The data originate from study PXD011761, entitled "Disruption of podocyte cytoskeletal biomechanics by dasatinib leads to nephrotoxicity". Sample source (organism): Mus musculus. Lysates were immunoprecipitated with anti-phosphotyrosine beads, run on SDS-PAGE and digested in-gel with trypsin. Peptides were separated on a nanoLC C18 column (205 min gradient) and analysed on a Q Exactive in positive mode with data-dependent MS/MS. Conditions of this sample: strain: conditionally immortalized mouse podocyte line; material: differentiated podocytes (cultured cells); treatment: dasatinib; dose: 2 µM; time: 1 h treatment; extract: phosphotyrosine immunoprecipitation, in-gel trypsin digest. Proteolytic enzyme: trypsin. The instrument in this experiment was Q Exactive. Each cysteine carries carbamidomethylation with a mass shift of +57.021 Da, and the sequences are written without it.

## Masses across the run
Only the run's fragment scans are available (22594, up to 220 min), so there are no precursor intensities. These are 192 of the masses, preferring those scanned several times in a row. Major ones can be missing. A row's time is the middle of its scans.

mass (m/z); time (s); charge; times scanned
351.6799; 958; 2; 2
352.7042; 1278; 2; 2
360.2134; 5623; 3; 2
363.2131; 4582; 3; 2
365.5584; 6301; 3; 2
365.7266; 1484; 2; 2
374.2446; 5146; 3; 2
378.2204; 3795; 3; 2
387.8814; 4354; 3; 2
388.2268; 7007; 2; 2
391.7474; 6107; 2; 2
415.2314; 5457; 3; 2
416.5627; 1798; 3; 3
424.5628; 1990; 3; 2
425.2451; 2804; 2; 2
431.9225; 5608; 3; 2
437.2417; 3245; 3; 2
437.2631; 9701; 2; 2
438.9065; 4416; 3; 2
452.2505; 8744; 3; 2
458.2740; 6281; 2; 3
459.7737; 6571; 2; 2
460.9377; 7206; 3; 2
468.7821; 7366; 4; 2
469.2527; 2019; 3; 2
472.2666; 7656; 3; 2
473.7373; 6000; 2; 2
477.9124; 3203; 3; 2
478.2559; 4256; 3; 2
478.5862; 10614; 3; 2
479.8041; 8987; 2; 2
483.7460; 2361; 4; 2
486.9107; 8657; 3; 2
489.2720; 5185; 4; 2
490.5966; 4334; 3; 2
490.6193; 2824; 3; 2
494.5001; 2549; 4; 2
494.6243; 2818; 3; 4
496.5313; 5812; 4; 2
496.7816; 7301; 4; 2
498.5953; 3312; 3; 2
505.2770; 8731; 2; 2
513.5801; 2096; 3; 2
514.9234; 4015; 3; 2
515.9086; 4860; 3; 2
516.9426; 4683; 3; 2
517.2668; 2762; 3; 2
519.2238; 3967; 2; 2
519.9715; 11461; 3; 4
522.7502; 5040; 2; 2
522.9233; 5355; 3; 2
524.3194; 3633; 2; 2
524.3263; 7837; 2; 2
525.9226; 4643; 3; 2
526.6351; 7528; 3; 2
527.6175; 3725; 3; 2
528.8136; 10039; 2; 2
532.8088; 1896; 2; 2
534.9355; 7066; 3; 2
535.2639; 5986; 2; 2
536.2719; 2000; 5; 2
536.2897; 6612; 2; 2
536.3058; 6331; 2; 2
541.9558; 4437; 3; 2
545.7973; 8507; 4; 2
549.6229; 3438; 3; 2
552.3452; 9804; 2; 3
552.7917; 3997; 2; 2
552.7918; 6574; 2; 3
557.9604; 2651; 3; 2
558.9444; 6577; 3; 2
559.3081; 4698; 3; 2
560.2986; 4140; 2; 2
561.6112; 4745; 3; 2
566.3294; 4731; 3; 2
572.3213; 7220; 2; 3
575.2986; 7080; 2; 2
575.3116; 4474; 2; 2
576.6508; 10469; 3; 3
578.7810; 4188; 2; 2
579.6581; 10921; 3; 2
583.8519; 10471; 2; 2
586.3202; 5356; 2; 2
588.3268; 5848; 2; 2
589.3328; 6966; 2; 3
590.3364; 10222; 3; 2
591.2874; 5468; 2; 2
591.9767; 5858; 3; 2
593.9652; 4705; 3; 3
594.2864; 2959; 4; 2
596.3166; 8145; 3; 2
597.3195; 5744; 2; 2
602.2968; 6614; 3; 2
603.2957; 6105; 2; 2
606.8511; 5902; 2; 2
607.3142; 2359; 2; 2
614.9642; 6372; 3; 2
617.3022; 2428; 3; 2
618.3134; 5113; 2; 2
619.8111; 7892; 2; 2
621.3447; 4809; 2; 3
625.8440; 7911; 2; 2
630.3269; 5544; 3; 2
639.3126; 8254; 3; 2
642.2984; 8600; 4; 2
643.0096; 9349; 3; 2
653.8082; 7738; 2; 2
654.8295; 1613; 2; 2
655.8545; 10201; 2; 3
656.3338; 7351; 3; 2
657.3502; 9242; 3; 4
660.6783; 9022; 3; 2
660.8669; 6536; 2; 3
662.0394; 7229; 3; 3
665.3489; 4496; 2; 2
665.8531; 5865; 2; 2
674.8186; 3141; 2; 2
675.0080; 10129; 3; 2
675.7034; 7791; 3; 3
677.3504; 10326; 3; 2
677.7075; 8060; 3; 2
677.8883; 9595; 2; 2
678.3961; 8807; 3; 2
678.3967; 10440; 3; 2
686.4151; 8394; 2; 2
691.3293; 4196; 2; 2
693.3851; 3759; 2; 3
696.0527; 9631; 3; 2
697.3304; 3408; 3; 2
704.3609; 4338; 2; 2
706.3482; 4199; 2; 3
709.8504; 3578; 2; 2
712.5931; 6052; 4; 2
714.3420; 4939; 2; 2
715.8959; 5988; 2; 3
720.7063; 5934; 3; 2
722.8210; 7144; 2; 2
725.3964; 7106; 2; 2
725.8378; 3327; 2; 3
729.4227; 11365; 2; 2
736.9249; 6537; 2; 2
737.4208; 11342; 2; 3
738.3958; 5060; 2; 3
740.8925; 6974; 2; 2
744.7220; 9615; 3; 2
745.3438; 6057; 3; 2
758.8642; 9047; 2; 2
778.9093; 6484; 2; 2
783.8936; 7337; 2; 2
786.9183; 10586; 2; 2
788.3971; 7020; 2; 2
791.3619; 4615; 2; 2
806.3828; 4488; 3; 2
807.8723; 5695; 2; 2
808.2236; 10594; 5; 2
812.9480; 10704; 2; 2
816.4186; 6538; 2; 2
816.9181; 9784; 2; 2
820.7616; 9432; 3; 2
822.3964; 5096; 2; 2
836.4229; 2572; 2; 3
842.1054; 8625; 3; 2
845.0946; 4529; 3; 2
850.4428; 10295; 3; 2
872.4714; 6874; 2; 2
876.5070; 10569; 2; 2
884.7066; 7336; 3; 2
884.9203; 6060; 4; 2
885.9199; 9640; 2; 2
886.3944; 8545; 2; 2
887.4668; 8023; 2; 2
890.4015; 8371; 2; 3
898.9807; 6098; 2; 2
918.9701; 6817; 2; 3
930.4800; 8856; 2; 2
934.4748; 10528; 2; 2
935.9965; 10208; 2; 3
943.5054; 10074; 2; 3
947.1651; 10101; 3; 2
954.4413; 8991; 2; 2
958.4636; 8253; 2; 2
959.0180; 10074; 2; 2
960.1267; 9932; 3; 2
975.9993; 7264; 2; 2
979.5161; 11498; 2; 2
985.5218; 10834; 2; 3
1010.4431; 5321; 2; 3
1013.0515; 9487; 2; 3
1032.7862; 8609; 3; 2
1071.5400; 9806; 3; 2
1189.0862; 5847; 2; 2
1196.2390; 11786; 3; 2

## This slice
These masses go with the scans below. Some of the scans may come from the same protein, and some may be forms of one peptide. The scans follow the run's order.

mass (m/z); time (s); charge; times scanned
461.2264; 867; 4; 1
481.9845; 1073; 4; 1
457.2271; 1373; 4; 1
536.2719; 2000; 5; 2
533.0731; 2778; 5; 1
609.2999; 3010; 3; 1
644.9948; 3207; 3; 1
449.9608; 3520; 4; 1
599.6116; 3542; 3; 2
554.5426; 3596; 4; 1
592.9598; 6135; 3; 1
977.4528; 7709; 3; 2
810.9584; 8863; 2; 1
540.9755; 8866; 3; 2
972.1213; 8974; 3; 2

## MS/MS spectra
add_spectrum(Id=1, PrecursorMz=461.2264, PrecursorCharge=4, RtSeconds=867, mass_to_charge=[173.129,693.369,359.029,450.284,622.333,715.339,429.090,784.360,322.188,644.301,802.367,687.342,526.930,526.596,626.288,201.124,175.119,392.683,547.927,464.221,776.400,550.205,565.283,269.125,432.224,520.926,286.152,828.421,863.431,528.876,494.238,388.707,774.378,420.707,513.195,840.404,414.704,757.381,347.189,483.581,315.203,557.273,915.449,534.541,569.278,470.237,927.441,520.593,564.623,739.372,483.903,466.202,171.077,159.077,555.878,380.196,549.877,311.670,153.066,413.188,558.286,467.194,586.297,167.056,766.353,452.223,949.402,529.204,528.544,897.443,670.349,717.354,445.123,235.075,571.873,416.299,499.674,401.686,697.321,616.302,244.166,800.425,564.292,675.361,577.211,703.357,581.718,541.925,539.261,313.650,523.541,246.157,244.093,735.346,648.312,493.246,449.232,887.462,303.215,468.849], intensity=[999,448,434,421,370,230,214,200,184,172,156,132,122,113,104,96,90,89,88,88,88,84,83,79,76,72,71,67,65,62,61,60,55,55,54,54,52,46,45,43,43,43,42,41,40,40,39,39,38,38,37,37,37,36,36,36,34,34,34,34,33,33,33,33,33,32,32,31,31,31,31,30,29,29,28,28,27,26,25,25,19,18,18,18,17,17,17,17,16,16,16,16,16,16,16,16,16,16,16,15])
Proposed sequence: SLERPSSSASM(+15.99)AGDFRK
Probability correct: 0.99
From: Sorbin and SH3 domain-containing protein 2 (Sorbs2, Q3UTJ2)
Explained peaks: {"y2": 303.22, "y3": 450.28, "y5": 622.33, "y5^2": 311.67, "y6": 693.37, "y6^2": 347.19, "y7": 840.40, "y7^2": 420.71, "y8": 927.44, "y8^2": 464.22, "y15^3": 547.93, "b2": 201.12, "b6": 670.35, "b7": 757.38, "b9": 915.45, "y6-H2O": 675.36, "y7-CH4SO^2": 388.71, "y8-CH4SO^2": 432.22, "b7-H2O": 739.37, "b9-H2O": 897.44, "a2": 173.13, "a9": 887.46, "int(AGD)": 244.09, "int(ERPS)": 470.24}

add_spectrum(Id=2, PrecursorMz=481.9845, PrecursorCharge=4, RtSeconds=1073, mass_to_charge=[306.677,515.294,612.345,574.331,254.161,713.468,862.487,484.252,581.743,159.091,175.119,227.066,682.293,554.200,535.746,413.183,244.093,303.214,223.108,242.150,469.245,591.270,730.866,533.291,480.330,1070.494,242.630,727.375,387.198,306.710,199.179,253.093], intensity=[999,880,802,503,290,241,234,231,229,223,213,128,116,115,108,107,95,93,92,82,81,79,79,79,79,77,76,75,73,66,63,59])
Proposed sequence: DQSSTLKHDWDPPDRK
Probability correct: 0.90
From: Sorbin and SH3 domain-containing protein 2 (Sorbs2, Q3UTJ2)
Explained peaks: {"y2": 303.21, "y4": 515.29, "y5": 612.35, "y5^2": 306.68, "y6": 727.38, "b2": 244.09, "b2-NH3": 227.07, "b10-NH3^2": 591.27, "int(HD)": 253.09, "int(HDWD)": 554.20, "immonium W": 159.09}

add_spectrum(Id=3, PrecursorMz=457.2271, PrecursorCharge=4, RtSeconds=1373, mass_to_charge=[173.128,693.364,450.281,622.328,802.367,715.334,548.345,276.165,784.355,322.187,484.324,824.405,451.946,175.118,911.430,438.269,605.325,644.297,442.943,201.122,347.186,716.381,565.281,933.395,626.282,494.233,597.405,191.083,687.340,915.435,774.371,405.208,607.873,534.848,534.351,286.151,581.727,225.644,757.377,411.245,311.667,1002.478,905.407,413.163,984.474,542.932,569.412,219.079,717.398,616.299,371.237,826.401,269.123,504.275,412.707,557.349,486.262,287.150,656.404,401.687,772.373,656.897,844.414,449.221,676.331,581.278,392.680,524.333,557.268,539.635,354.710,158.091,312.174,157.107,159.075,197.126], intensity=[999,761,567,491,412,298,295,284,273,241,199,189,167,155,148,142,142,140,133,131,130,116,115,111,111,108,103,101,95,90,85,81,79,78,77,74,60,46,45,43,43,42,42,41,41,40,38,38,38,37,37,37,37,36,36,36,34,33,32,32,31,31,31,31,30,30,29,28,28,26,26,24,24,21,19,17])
Relative to scan 1, this peptide measures about 16.00 Da lighter. Recurring here: that scan's b2, b7, y3, y5, y5^2, y6 and y6^2. Shifted by that mass, divided by the ion's charge: scan 1's y7 to 824.41, y7^2 to 412.71, y8 to 911.43.
Proposed sequence: SLERPSSSASMAGDFRK
Probability correct: 0.99
From: Sorbin and SH3 domain-containing protein 2 (Sorbs2, Q3UTJ2)
Explained peaks: {"y3": 450.28, "y3^2": 225.64, "y5": 622.33, "y5^2": 311.67, "y6": 693.36, "y6^2": 347.19, "y7": 824.41, "y7^2": 412.71, "y8": 911.43, "b2": 201.12, "b4": 486.26, "b7": 757.38, "b8": 844.41, "b10": 1002.48, "y6-NH3": 676.33, "b8-H2O": 826.40, "b9-H2O^2": 449.22, "b10-H2O": 984.47, "a2": 173.13, "int(SA)": 159.08, "int(SM-CO)": 191.08, "int(SM)": 219.08, "int(ER)": 286.15}

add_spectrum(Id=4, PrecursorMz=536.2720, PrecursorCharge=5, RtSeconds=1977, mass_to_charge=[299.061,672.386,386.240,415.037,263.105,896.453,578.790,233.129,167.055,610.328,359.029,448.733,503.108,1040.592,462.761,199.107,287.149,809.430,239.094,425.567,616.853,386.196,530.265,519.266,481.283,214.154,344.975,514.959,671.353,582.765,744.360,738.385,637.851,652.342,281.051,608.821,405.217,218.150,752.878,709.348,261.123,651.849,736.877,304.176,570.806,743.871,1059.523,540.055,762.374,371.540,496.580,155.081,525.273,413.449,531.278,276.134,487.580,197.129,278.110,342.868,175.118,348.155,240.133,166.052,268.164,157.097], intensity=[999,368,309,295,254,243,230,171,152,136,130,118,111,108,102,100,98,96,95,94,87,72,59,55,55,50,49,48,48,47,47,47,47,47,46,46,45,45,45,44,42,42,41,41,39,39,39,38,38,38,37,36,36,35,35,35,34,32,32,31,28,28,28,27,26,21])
Proposed sequence: QIHM(+15.99)VHKPGLYNSPYSAQSHPAAK
Probability correct: 0.90
From: Sorbin and SH3 domain-containing protein 2 (Sorbs2, Q3UTJ2)
Explained peaks: {"y2": 218.15, "y4": 386.24, "y6": 610.33, "y7": 738.39, "y8": 809.43, "y8^2": 405.22, "y9": 896.45, "y9^2": 448.73, "y10": 1059.52, "y10^2": 530.27, "y11^2": 578.79, "y11^3": 386.20, "b6": 762.37, "b6-H2O": 744.36, "b10-NH3^2": 570.81, "b11-H2O^2": 651.85, "b12-NH3^2": 709.35, "b13-NH3^2": 752.88, "a2": 214.15, "int(PAA)": 240.13, "int(PGL)": 268.16, "int(SPY)": 348.16}

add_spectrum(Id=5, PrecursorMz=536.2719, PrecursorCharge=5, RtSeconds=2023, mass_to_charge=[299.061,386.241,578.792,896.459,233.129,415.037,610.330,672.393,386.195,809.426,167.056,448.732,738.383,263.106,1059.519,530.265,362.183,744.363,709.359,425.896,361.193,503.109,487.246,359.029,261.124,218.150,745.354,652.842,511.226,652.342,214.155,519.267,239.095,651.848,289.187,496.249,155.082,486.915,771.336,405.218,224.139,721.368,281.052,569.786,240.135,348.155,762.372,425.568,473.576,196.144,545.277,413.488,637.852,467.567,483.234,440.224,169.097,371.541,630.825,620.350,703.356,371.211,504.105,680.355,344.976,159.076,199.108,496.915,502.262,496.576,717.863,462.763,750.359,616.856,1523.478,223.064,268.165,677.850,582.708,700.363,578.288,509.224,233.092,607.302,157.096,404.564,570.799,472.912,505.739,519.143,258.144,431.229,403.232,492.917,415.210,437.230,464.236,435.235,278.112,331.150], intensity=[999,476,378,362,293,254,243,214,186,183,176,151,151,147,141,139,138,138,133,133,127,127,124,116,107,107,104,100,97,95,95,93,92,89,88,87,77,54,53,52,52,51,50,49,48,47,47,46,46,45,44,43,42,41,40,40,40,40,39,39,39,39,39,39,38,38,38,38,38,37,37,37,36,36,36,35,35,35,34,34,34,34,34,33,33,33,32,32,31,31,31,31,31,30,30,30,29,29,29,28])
Same precursor as scan 4. Shared peaks include that scan's y8, y8^2, y9, y9^2, y10, y10^2, y11^2 and y11^3.
Proposed sequence: QIHM(+15.99)VHKPGLYNSPYSAQSHPAAK
Probability correct: 0.99
From: Sorbin and SH3 domain-containing protein 2 (Sorbs2, Q3UTJ2)
Explained peaks: {"y2": 218.15, "y3": 289.19, "y4": 386.24, "y6": 610.33, "y7": 738.38, "y8": 809.43, "y8^2": 405.22, "y9": 896.46, "y9^2": 448.73, "y10": 1059.52, "y10^2": 530.27, "y11^2": 578.79, "y11^3": 386.20, "y12^3": 415.21, "y15^3": 545.28, "b6": 762.37, "b12^2": 717.86, "y7-NH3": 721.37, "y9-NH3^2": 440.22, "y11-H2O^2": 569.79, "b2-H2O": 224.14, "b3-NH3": 362.18, "b4-NH3": 509.22, "b5-H2O": 607.30, "b6-H2O": 744.36, "b6-NH3": 745.35, "b10-NH3^2": 570.80, "b11-H2O^2": 651.85, "b11-NH3^2": 652.34, "b12-NH3^2": 709.36, "a2": 214.16, "int(PG)": 155.08, "int(SA)": 159.08, "int(PA)": 169.10, "int(PY-CO)": 233.13, "int(PAA)": 240.14, "int(PY)": 261.12, "int(PGL)": 268.17, "int(YN)": 278.11, "int(SPY)": 348.16, "int(PGLY)": 431.23, "b11-NH3^2 13C": 652.84}

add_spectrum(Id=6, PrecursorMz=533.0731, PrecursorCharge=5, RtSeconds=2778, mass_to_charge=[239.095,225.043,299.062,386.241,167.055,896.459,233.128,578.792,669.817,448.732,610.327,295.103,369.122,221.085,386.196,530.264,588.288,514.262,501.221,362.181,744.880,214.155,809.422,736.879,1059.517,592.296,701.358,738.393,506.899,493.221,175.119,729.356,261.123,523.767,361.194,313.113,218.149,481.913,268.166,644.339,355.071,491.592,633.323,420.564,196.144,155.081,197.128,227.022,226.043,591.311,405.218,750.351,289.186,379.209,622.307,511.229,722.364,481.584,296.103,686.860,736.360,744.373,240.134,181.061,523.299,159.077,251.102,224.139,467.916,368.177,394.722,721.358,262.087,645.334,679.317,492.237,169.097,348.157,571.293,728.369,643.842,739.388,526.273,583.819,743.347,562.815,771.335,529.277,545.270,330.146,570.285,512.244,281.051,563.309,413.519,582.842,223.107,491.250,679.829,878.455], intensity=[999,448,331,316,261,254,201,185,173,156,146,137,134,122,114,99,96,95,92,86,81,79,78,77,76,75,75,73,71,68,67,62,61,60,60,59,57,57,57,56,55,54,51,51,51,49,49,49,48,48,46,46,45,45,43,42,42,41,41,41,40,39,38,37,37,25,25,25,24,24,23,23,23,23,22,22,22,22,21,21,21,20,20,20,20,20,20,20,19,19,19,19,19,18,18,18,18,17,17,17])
Against scan 5, this peptide measures about 15.99 Da lighter. Shared peaks include scan 5's y8^2, y9, y9^2, y10, y10^2, y11^2, y11^3 and y15^3.
Proposed sequence: QIHMVHKPGLYNSPYSAQSHPAAK
Probability correct: 0.99
From: Sorbin and SH3 domain-containing protein 2 (Sorbs2, Q3UTJ2)
Explained peaks: {"y2": 218.15, "y3": 289.19, "y4": 386.24, "y5": 523.30, "y6": 610.33, "y7": 738.39, "y8": 809.42, "y8^2": 405.22, "y9": 896.46, "y9^2": 448.73, "y10": 1059.52, "y10^2": 530.26, "y11^2": 578.79, "y11^3": 386.20, "y12^2": 622.31, "y15^3": 545.27, "b3": 379.21, "y7-NH3": 721.36, "y9-H2O": 878.46, "b2-H2O": 224.14, "b3-H2O": 361.19, "b3-NH3": 362.18, "b4-H2O": 492.24, "b4-NH3": 493.22, "b5-H2O": 591.31, "b5-NH3": 592.30, "b6-H2O": 728.37, "b6-NH3": 729.36, "b11-H2O^2": 643.84, "b11-NH3^2": 644.34, "b12-NH3^2": 701.36, "b13-H2O^2": 744.37, "b13-NH3^2": 744.88, "a2": 214.16, "int(PAA)": 240.13, "int(PGL)": 268.17, "int(SPY-H2O)": 330.15, "int(SPY)": 348.16, "int(HMV)": 368.18}

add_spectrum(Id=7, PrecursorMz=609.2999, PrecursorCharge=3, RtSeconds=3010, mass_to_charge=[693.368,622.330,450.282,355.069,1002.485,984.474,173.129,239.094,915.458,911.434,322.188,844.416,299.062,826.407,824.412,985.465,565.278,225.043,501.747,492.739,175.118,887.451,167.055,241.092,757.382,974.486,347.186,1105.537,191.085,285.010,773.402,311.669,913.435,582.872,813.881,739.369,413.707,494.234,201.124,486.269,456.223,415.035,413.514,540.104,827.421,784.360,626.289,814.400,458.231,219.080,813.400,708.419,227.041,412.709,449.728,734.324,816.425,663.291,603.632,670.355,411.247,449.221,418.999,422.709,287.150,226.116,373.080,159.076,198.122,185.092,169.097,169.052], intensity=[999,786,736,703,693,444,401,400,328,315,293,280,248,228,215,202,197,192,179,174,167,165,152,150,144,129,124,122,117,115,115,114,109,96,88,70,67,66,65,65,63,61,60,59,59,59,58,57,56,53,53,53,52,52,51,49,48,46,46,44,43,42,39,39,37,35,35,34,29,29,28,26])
Same neutral mass as scan 3, in a different charge state, but 27 min later. The peaks in common include that scan's y3, y5, y5^2, y6, y6^2, y7, y7^2 and y8.
Proposed sequence: SLERPSSSASMAGDFRK
Probability correct: 0.99
From: Sorbin and SH3 domain-containing protein 2 (Sorbs2, Q3UTJ2)
Explained peaks: {"y3": 450.28, "y5": 622.33, "y5^2": 311.67, "y6": 693.37, "y6^2": 347.19, "y7": 824.41, "y7^2": 412.71, "y8": 911.43, "y8^2": 456.22, "y15^2": 813.40, "b2": 201.12, "b4": 486.27, "b6": 670.36, "b7": 757.38, "b8": 844.42, "b8^2": 422.71, "b9": 915.46, "b9^2": 458.23, "b10": 1002.49, "b10^2": 501.75, "b7-H2O": 739.37, "b8-H2O": 826.41, "b8-H2O^2": 413.71, "b9-H2O^2": 449.22, "b10-H2O": 984.47, "b10-NH3": 985.47, "b10-H2O^2": 492.74, "a2": 173.13, "a8": 816.43, "a10": 974.49, "parent-NH3^3": 603.63, "int(SA)": 159.08, "int(PS)": 185.09, "int(SM-CO)": 191.09, "int(SM)": 219.08}

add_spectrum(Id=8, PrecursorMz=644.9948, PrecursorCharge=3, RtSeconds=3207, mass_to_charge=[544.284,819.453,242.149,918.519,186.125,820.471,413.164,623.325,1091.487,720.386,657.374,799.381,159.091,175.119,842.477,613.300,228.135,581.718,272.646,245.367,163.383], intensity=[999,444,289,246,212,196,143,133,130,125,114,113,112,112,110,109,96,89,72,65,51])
Proposed sequence: RVDQNWYEGKIPGTNR
Probability correct: 0.90
From: Sorbin and SH3 domain-containing protein 2 (Sorbs2, Q3UTJ2)
Explained peaks: {"y1": 175.12, "y5": 544.28, "y5^2": 272.65, "y6": 657.37, "y8": 842.48, "b5": 613.30, "b6": 799.38, "b8": 1091.49, "int(GK)": 186.13, "immonium W": 159.09}

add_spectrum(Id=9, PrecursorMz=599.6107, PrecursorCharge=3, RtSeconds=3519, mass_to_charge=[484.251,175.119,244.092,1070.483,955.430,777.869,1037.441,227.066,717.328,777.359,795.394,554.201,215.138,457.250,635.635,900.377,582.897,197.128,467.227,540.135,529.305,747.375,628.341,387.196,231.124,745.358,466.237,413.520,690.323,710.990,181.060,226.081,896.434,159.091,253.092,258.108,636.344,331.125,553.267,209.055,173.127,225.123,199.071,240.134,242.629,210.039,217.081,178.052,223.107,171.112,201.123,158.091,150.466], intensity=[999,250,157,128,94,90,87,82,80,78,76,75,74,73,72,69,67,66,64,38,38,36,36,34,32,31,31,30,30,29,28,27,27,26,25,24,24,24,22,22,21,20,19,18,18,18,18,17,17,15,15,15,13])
Against scan 2, the neutral mass is about 128.10 Da lighter. Recurring here: scan 2's b2. Shifted by that mass, divided by the ion's charge: scan 2's y2 to 175.12 (y1 here), y4 to 387.20 (y3 here), y5 to 484.25 (y4 here), y5^2 to 242.63 (y4^2 here).
Proposed sequence: DQSSTLKHDWDPPDR
Probability correct: 0.99
From: Sorbin and SH3 domain-containing protein 2 (Sorbs2, Q3UTJ2)
Explained peaks: {"y1": 175.12, "y3": 387.20, "y4": 484.25, "y4^2": 242.63, "y7": 900.38, "y8": 1037.44, "b2": 244.09, "b3": 331.13, "y1-NH3": 158.09, "y4-H2O": 466.24, "y4-NH3": 467.23, "b2-H2O": 226.08, "b2-NH3": 227.07, "int(TL-H2O)": 197.13, "int(TL)": 215.14, "int(HD)": 253.09, "int(HDWD)": 554.20, "immonium W": 159.09}

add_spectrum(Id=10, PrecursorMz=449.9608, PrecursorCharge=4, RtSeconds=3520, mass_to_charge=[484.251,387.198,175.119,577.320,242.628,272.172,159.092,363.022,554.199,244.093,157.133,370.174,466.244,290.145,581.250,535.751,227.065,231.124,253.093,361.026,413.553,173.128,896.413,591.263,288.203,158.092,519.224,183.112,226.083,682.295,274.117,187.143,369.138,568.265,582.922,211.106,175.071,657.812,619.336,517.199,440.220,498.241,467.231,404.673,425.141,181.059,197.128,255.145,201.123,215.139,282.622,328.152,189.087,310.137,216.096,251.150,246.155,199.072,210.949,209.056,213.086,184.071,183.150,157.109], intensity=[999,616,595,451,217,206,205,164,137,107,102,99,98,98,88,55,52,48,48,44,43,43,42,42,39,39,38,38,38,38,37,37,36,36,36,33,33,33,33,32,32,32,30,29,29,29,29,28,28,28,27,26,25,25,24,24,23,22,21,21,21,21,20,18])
Same neutral mass as scan 9, at another charge and at about the same time. Recurring here: that scan's b2, y1, y3, y4 and y4^2.
Proposed sequence: DQSSTLKHDWDPPDR
Probability correct: 0.90
From: Sorbin and SH3 domain-containing protein 2 (Sorbs2, Q3UTJ2)
Explained peaks: {"y1": 175.12, "y2": 290.15, "y3": 387.20, "y4": 484.25, "y4^2": 242.63, "y8^2": 519.22, "b2": 244.09, "y1-H2O": 157.11, "y1-NH3": 158.09, "y3-NH3": 370.17, "y4-H2O": 466.24, "b2-H2O": 226.08, "b2-NH3": 227.07, "b8-H2O^2": 440.22, "b10-NH3^2": 591.26, "a2": 216.10, "int(SS)": 175.07, "int(TL-CO)": 187.14, "int(ST)": 189.09, "int(TL-H2O)": 197.13, "int(DP)": 213.09, "int(TL)": 215.14, "int(HD)": 253.09, "int(DPP)": 310.14, "int(HDWD)": 554.20, "immonium W": 159.09}

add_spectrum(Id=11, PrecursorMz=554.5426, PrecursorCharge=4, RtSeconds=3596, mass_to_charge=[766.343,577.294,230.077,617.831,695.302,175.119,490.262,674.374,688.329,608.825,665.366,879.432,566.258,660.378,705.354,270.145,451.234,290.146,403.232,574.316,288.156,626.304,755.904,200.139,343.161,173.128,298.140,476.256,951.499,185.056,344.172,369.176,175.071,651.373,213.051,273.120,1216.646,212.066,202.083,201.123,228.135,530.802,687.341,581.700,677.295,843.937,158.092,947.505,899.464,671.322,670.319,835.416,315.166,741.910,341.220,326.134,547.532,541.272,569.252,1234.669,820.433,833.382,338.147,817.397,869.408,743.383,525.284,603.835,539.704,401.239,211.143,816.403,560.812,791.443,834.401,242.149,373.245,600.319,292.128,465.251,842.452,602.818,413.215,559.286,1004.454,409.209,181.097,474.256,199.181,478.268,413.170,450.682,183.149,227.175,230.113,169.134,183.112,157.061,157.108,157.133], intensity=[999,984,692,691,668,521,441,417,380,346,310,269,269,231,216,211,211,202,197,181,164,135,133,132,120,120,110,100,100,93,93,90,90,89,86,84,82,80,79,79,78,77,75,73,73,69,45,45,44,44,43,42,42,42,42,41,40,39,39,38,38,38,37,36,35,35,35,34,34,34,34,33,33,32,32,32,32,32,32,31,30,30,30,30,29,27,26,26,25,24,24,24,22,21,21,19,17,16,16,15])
Proposed sequence: SSILQHERPVSIYQSSIDR
Probability correct: 0.99
From: Sorbin and SH3 domain-containing protein 2 (Sorbs2, Q3UTJ2)
Explained peaks: {"y1": 175.12, "y2": 290.15, "y3": 403.23, "y4": 490.26, "y5": 577.29, "y6": 705.35, "y12^3": 474.26, "y14^2": 843.94, "b2": 175.07, "b3": 288.16, "b4": 401.24, "b8": 951.50, "b8^2": 476.26, "b10^2": 574.32, "b11^2": 617.83, "b12^2": 674.37, "b13^2": 755.90, "y1-H2O": 157.11, "y1-NH3": 158.09, "y2-NH3": 273.12, "y5-H2O": 559.29, "y6-H2O": 687.34, "y6-NH3": 688.33, "y6-H2O^2": 344.17, "y14-NH3^2": 835.42, "b2-H2O": 157.06, "b3-H2O": 270.15, "b11-H2O": 1216.65, "b11-H2O^2": 608.83, "b12-H2O^2": 665.37, "a4": 373.25, "int(SI-CO)": 173.13, "int(SI-H2O)": 183.11, "int(IL-CO)": 199.18, "int(SI)": 201.12, "int(IL)": 227.18, "int(LQ)": 242.15, "int(YQ)": 292.13}

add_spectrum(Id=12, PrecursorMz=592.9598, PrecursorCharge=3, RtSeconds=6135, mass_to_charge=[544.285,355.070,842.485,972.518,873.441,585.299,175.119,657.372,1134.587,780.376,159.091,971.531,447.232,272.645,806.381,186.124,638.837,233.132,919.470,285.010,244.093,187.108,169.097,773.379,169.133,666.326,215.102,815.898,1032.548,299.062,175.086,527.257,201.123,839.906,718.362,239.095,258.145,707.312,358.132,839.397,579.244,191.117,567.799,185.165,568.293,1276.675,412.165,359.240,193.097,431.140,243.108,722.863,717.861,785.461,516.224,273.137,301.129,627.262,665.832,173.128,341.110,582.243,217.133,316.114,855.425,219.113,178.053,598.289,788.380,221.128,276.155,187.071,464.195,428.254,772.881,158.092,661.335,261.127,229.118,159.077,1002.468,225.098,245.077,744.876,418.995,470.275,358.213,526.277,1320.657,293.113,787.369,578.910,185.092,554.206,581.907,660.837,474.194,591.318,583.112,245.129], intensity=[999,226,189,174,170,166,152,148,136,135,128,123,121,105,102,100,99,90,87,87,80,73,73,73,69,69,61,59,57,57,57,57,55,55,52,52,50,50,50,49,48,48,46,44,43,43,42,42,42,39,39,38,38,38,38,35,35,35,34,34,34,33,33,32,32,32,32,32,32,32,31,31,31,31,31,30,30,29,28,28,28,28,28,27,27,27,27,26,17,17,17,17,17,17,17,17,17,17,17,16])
Relative to scan 8, the neutral mass is about 156.11 Da lighter. The peaks in common include that scan's y1, y5, y5^2, y6 and y8.
Proposed sequence: VDQNWYEGKIPGTNR
Probability correct: 0.99
From: Sorbin and SH3 domain-containing protein 2 (Sorbs2, Q3UTJ2)
Explained peaks: {"y1": 175.12, "y4": 447.23, "y5": 544.29, "y5^2": 272.65, "y6": 657.37, "y7": 785.46, "y8": 842.49, "y9": 971.53, "y10": 1134.59, "y10^2": 567.80, "y11": 1320.66, "y11^2": 660.84, "y12^2": 717.86, "y14^2": 839.40, "b2": 215.10, "b11^2": 665.83, "y1-NH3": 158.09, "y5-H2O": 526.28, "y5-NH3": 527.26, "y13-H2O^2": 772.88, "y13-NH3^2": 773.38, "a2": 187.11, "int(GT)": 159.08, "int(GK)": 186.12, "int(EG)": 187.07, "int(QN)": 243.11, "int(DQ)": 244.09, "int(NW-CO)": 273.14, "int(YE)": 293.11, "int(NW)": 301.13, "int(NWY)": 464.20, "immonium W": 159.09, "y12^2 13C": 718.36, "y14^2 13C": 839.91}

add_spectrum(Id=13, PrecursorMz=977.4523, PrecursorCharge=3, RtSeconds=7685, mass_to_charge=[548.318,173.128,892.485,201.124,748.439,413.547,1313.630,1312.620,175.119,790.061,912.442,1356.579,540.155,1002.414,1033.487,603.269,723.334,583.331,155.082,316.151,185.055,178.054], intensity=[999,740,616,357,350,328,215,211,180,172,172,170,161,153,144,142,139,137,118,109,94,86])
Proposed sequence: SLDSAETYSQHAQSLDGTM(+15.99)GSSIPLYR
Probability correct: 0.90
From: Sorbin and SH3 domain-containing protein 2 (Sorbs2, Q3UTJ2)
Explained peaks: {"y1": 175.12, "y4": 548.32, "y6": 748.44, "y8": 892.49, "y12": 1312.62, "b2": 201.12, "b3": 316.15, "b6": 603.27, "a2": 173.13, "y12 13C": 1313.63}

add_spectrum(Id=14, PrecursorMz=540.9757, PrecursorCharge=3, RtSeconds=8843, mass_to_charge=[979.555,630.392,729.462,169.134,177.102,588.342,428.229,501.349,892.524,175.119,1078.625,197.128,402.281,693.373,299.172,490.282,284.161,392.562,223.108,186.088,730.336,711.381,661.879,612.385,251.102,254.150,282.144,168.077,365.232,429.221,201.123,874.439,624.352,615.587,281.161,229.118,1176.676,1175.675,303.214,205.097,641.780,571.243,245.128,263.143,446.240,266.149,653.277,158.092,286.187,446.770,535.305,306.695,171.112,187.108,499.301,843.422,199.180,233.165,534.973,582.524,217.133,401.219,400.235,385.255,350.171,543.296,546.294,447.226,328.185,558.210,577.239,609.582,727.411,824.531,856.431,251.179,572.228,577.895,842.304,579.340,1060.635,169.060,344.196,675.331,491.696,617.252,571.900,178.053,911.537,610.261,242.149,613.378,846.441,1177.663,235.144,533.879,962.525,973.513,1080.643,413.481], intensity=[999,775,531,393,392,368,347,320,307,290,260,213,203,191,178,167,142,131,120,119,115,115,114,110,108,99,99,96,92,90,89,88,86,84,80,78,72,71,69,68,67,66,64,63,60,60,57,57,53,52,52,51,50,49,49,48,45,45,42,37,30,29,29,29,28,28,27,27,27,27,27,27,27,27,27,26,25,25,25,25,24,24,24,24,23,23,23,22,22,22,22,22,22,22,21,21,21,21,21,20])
Proposed sequence: QGIFPVSYVEVVKR
Probability correct: 0.99
From: Sorbin and SH3 domain-containing protein 2 (Sorbs2, Q3UTJ2)
Explained peaks: {"y1": 175.12, "y2": 303.21, "y3": 402.28, "y4": 501.35, "y4^2": 251.18, "y5": 630.39, "y6": 729.46, "y6^2": 365.23, "y7": 892.52, "y7^2": 446.77, "y8": 979.56, "y8^2": 490.28, "y9": 1078.63, "y10": 1175.68, "y10^2": 588.34, "y11^2": 661.88, "b2": 186.09, "b3": 299.17, "b4": 446.24, "b5": 543.30, "y2-NH3": 286.19, "y3-NH3": 385.26, "y5-H2O": 612.39, "y5-H2O^2": 306.70, "y8-NH3": 962.53, "y10-H2O^2": 579.34, "b2-H2O": 168.08, "b2-NH3": 169.06, "b3-H2O": 281.16, "b3-NH3": 282.14, "b4-H2O": 428.23, "b6-H2O": 624.35, "b7-H2O": 711.38, "b8-H2O": 874.44, "b9-H2O": 973.51, "a2": 158.09, "parent-H2O^3": 534.97, "parent-NH3^3": 535.31, "int(PV-CO)": 169.13, "int(GI)": 171.11, "int(VS)": 187.11, "int(PV)": 197.13, "int(VE-CO)": 201.12, "int(FP-CO)": 217.13, "int(SY-CO)": 223.11, "int(VE)": 229.12, "int(FP)": 245.13, "int(SY)": 251.10, "int(PVS-H2O)": 266.15, "int(PVS)": 284.16, "int(VEV)": 328.19, "int(FPV)": 344.20, "int(VSY)": 350.17, "int(PVSY)": 447.23, "int(PVSYV)": 546.29, "int(PVSYVE)": 675.33, "y10 13C": 1176.68}

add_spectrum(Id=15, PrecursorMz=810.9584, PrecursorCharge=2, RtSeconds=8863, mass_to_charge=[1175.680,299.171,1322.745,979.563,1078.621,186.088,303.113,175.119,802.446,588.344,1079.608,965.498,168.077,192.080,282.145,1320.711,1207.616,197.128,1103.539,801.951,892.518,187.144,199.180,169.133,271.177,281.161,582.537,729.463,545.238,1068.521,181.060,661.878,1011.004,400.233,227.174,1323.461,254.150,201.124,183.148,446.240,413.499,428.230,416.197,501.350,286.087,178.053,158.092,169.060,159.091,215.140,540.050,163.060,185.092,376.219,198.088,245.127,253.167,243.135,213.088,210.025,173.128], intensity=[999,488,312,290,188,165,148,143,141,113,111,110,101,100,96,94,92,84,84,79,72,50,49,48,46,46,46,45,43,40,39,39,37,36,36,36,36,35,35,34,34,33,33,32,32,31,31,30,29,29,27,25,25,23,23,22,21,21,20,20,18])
The same neutral mass as scan 14, at another charge and at about the same time. The peaks in common include that scan's y4, y6, y7, y8, y9, y10, y10^2 and y11^2.
Proposed sequence: QGIFPVSYVEVVKR
Probability correct: 0.99
From: Sorbin and SH3 domain-containing protein 2 (Sorbs2, Q3UTJ2)
Explained peaks: {"y1": 175.12, "y4": 501.35, "y6": 729.46, "y7": 892.52, "y8": 979.56, "y9": 1078.62, "y10": 1175.68, "y10^2": 588.34, "y11": 1322.75, "y11^2": 661.88, "b2": 186.09, "b3": 299.17, "b4": 446.24, "b2-H2O": 168.08, "b2-NH3": 169.06, "b3-H2O": 281.16, "b3-NH3": 282.15, "b4-H2O": 428.23, "b10-NH3": 1103.54, "a2": 158.09, "a3": 271.18, "parent-H2O^2": 801.95, "parent-NH3^2": 802.45, "int(PV-CO)": 169.13, "int(PV)": 197.13, "int(FP)": 245.13}

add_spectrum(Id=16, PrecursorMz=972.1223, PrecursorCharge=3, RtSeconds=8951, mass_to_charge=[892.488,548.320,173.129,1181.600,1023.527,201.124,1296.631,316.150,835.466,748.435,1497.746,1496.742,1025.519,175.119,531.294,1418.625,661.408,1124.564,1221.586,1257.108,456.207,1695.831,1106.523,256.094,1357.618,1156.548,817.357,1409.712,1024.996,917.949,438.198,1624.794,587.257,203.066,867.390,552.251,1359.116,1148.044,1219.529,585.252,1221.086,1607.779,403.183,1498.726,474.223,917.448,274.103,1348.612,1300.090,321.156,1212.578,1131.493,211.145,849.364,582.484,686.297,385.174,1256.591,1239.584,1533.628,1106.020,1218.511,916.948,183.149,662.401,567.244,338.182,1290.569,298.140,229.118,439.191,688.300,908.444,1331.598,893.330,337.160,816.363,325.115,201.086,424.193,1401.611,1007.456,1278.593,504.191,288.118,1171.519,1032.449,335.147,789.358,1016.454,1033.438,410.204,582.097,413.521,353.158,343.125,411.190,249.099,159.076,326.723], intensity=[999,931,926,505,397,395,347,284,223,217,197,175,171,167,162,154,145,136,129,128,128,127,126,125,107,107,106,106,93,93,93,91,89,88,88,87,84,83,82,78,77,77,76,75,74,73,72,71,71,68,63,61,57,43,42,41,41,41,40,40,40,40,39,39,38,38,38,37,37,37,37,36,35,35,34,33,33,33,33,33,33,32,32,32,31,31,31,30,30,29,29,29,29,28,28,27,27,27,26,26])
Relative to scan 13, this peptide measures about 15.99 Da lighter. Recurring here: that scan's b2, b3, y1, y4, y6 and y8. Shifted by that mass: that scan's y12 to 1296.63.
Proposed sequence: SLDSAETYSQHAQSLDGTMGSSIPLYR
Probability correct: 0.99
From: Sorbin and SH3 domain-containing protein 2 (Sorbs2, Q3UTJ2)
Explained peaks: {"y1": 175.12, "y2": 338.18, "y4": 548.32, "y5": 661.41, "y6": 748.44, "y7": 835.47, "y8": 892.49, "y9": 1023.53, "y10": 1124.56, "y11": 1181.60, "y12": 1296.63, "y13": 1409.71, "y14": 1496.74, "y15": 1624.79, "y16": 1695.83, "y17^2": 916.95, "y20^2": 1106.02, "y21^2": 1156.55, "y22^2": 1221.09, "y23^2": 1256.59, "y24^2": 1300.09, "y25^2": 1357.62, "b2": 201.12, "b3": 316.15, "b4": 403.18, "b5": 474.22, "b8": 867.39, "b11": 1219.53, "b12": 1290.57, "b13": 1418.63, "y2-NH3": 321.16, "y4-NH3": 531.29, "y12-H2O": 1278.59, "y15-NH3": 1607.78, "y17-NH3^2": 908.44, "y21-NH3^2": 1148.04, "y22-NH3^2": 1212.58, "y25-H2O^2": 1348.61, "b3-H2O": 298.14, "b4-H2O": 385.17, "b5-H2O": 456.21, "b6-H2O": 585.25, "b7-H2O": 686.30, "b8-H2O": 849.36, "b13-NH3": 1401.61, "a2": 173.13, "int(SA)": 159.08, "int(IP-CO)": 183.15, "int(AE)": 201.09, "int(DS)": 203.07, "int(IP)": 211.15, "int(LD)": 229.12, "int(DSA-H2O)": 256.09, "int(DSA)": 274.10, "int(SAE)": 288.12, "int(SQH-H2O)": 335.15, "int(QHA)": 337.16, "int(SQH)": 353.16, "int(SQHA)": 424.19, "y17^2 13C": 917.45, "y17^2 13C2": 917.95, "y22^2 13C": 1221.59, "y14 13C": 1497.75}

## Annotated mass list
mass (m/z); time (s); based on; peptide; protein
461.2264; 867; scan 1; SLERPSSSASM(+15.99)AGDFRK; Sorbs2
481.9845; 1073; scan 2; DQSSTLKHDWDPPDRK; Sorbs2
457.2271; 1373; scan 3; SLERPSSSASMAGDFRK; Sorbs2
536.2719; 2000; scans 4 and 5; QIHM(+15.99)VHKPGLYNSPYSAQSHPAAK; Sorbs2
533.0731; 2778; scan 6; QIHMVHKPGLYNSPYSAQSHPAAK; Sorbs2
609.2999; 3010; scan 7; SLERPSSSASMAGDFRK; Sorbs2
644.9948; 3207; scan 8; RVDQNWYEGKIPGTNR; Sorbs2
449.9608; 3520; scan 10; DQSSTLKHDWDPPDR; Sorbs2
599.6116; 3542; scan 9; DQSSTLKHDWDPPDR; Sorbs2
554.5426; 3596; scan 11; SSILQHERPVSIYQSSIDR; Sorbs2
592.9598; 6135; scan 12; VDQNWYEGKIPGTNR; Sorbs2
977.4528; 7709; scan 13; SLDSAETYSQHAQSLDGTM(+15.99)GSSIPLYR; Sorbs2
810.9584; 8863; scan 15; QGIFPVSYVEVVKR; Sorbs2
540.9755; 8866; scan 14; QGIFPVSYVEVVKR; Sorbs2
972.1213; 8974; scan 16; SLDSAETYSQHAQSLDGTMGSSIPLYR; Sorbs2

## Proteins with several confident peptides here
- Scans 1, 2, 3, 4, 5, 6, 7, 8, 9, 10, 11, 12, 13, 14, 15 and 16: 9 peptides of Sorbin and SH3 domain-containing protein 2 (Sorbs2, Q3UTJ2). These scans cover residues 130-156, 204-227, 264-279, 300-335 and 1050-1079 of its 1180 residues.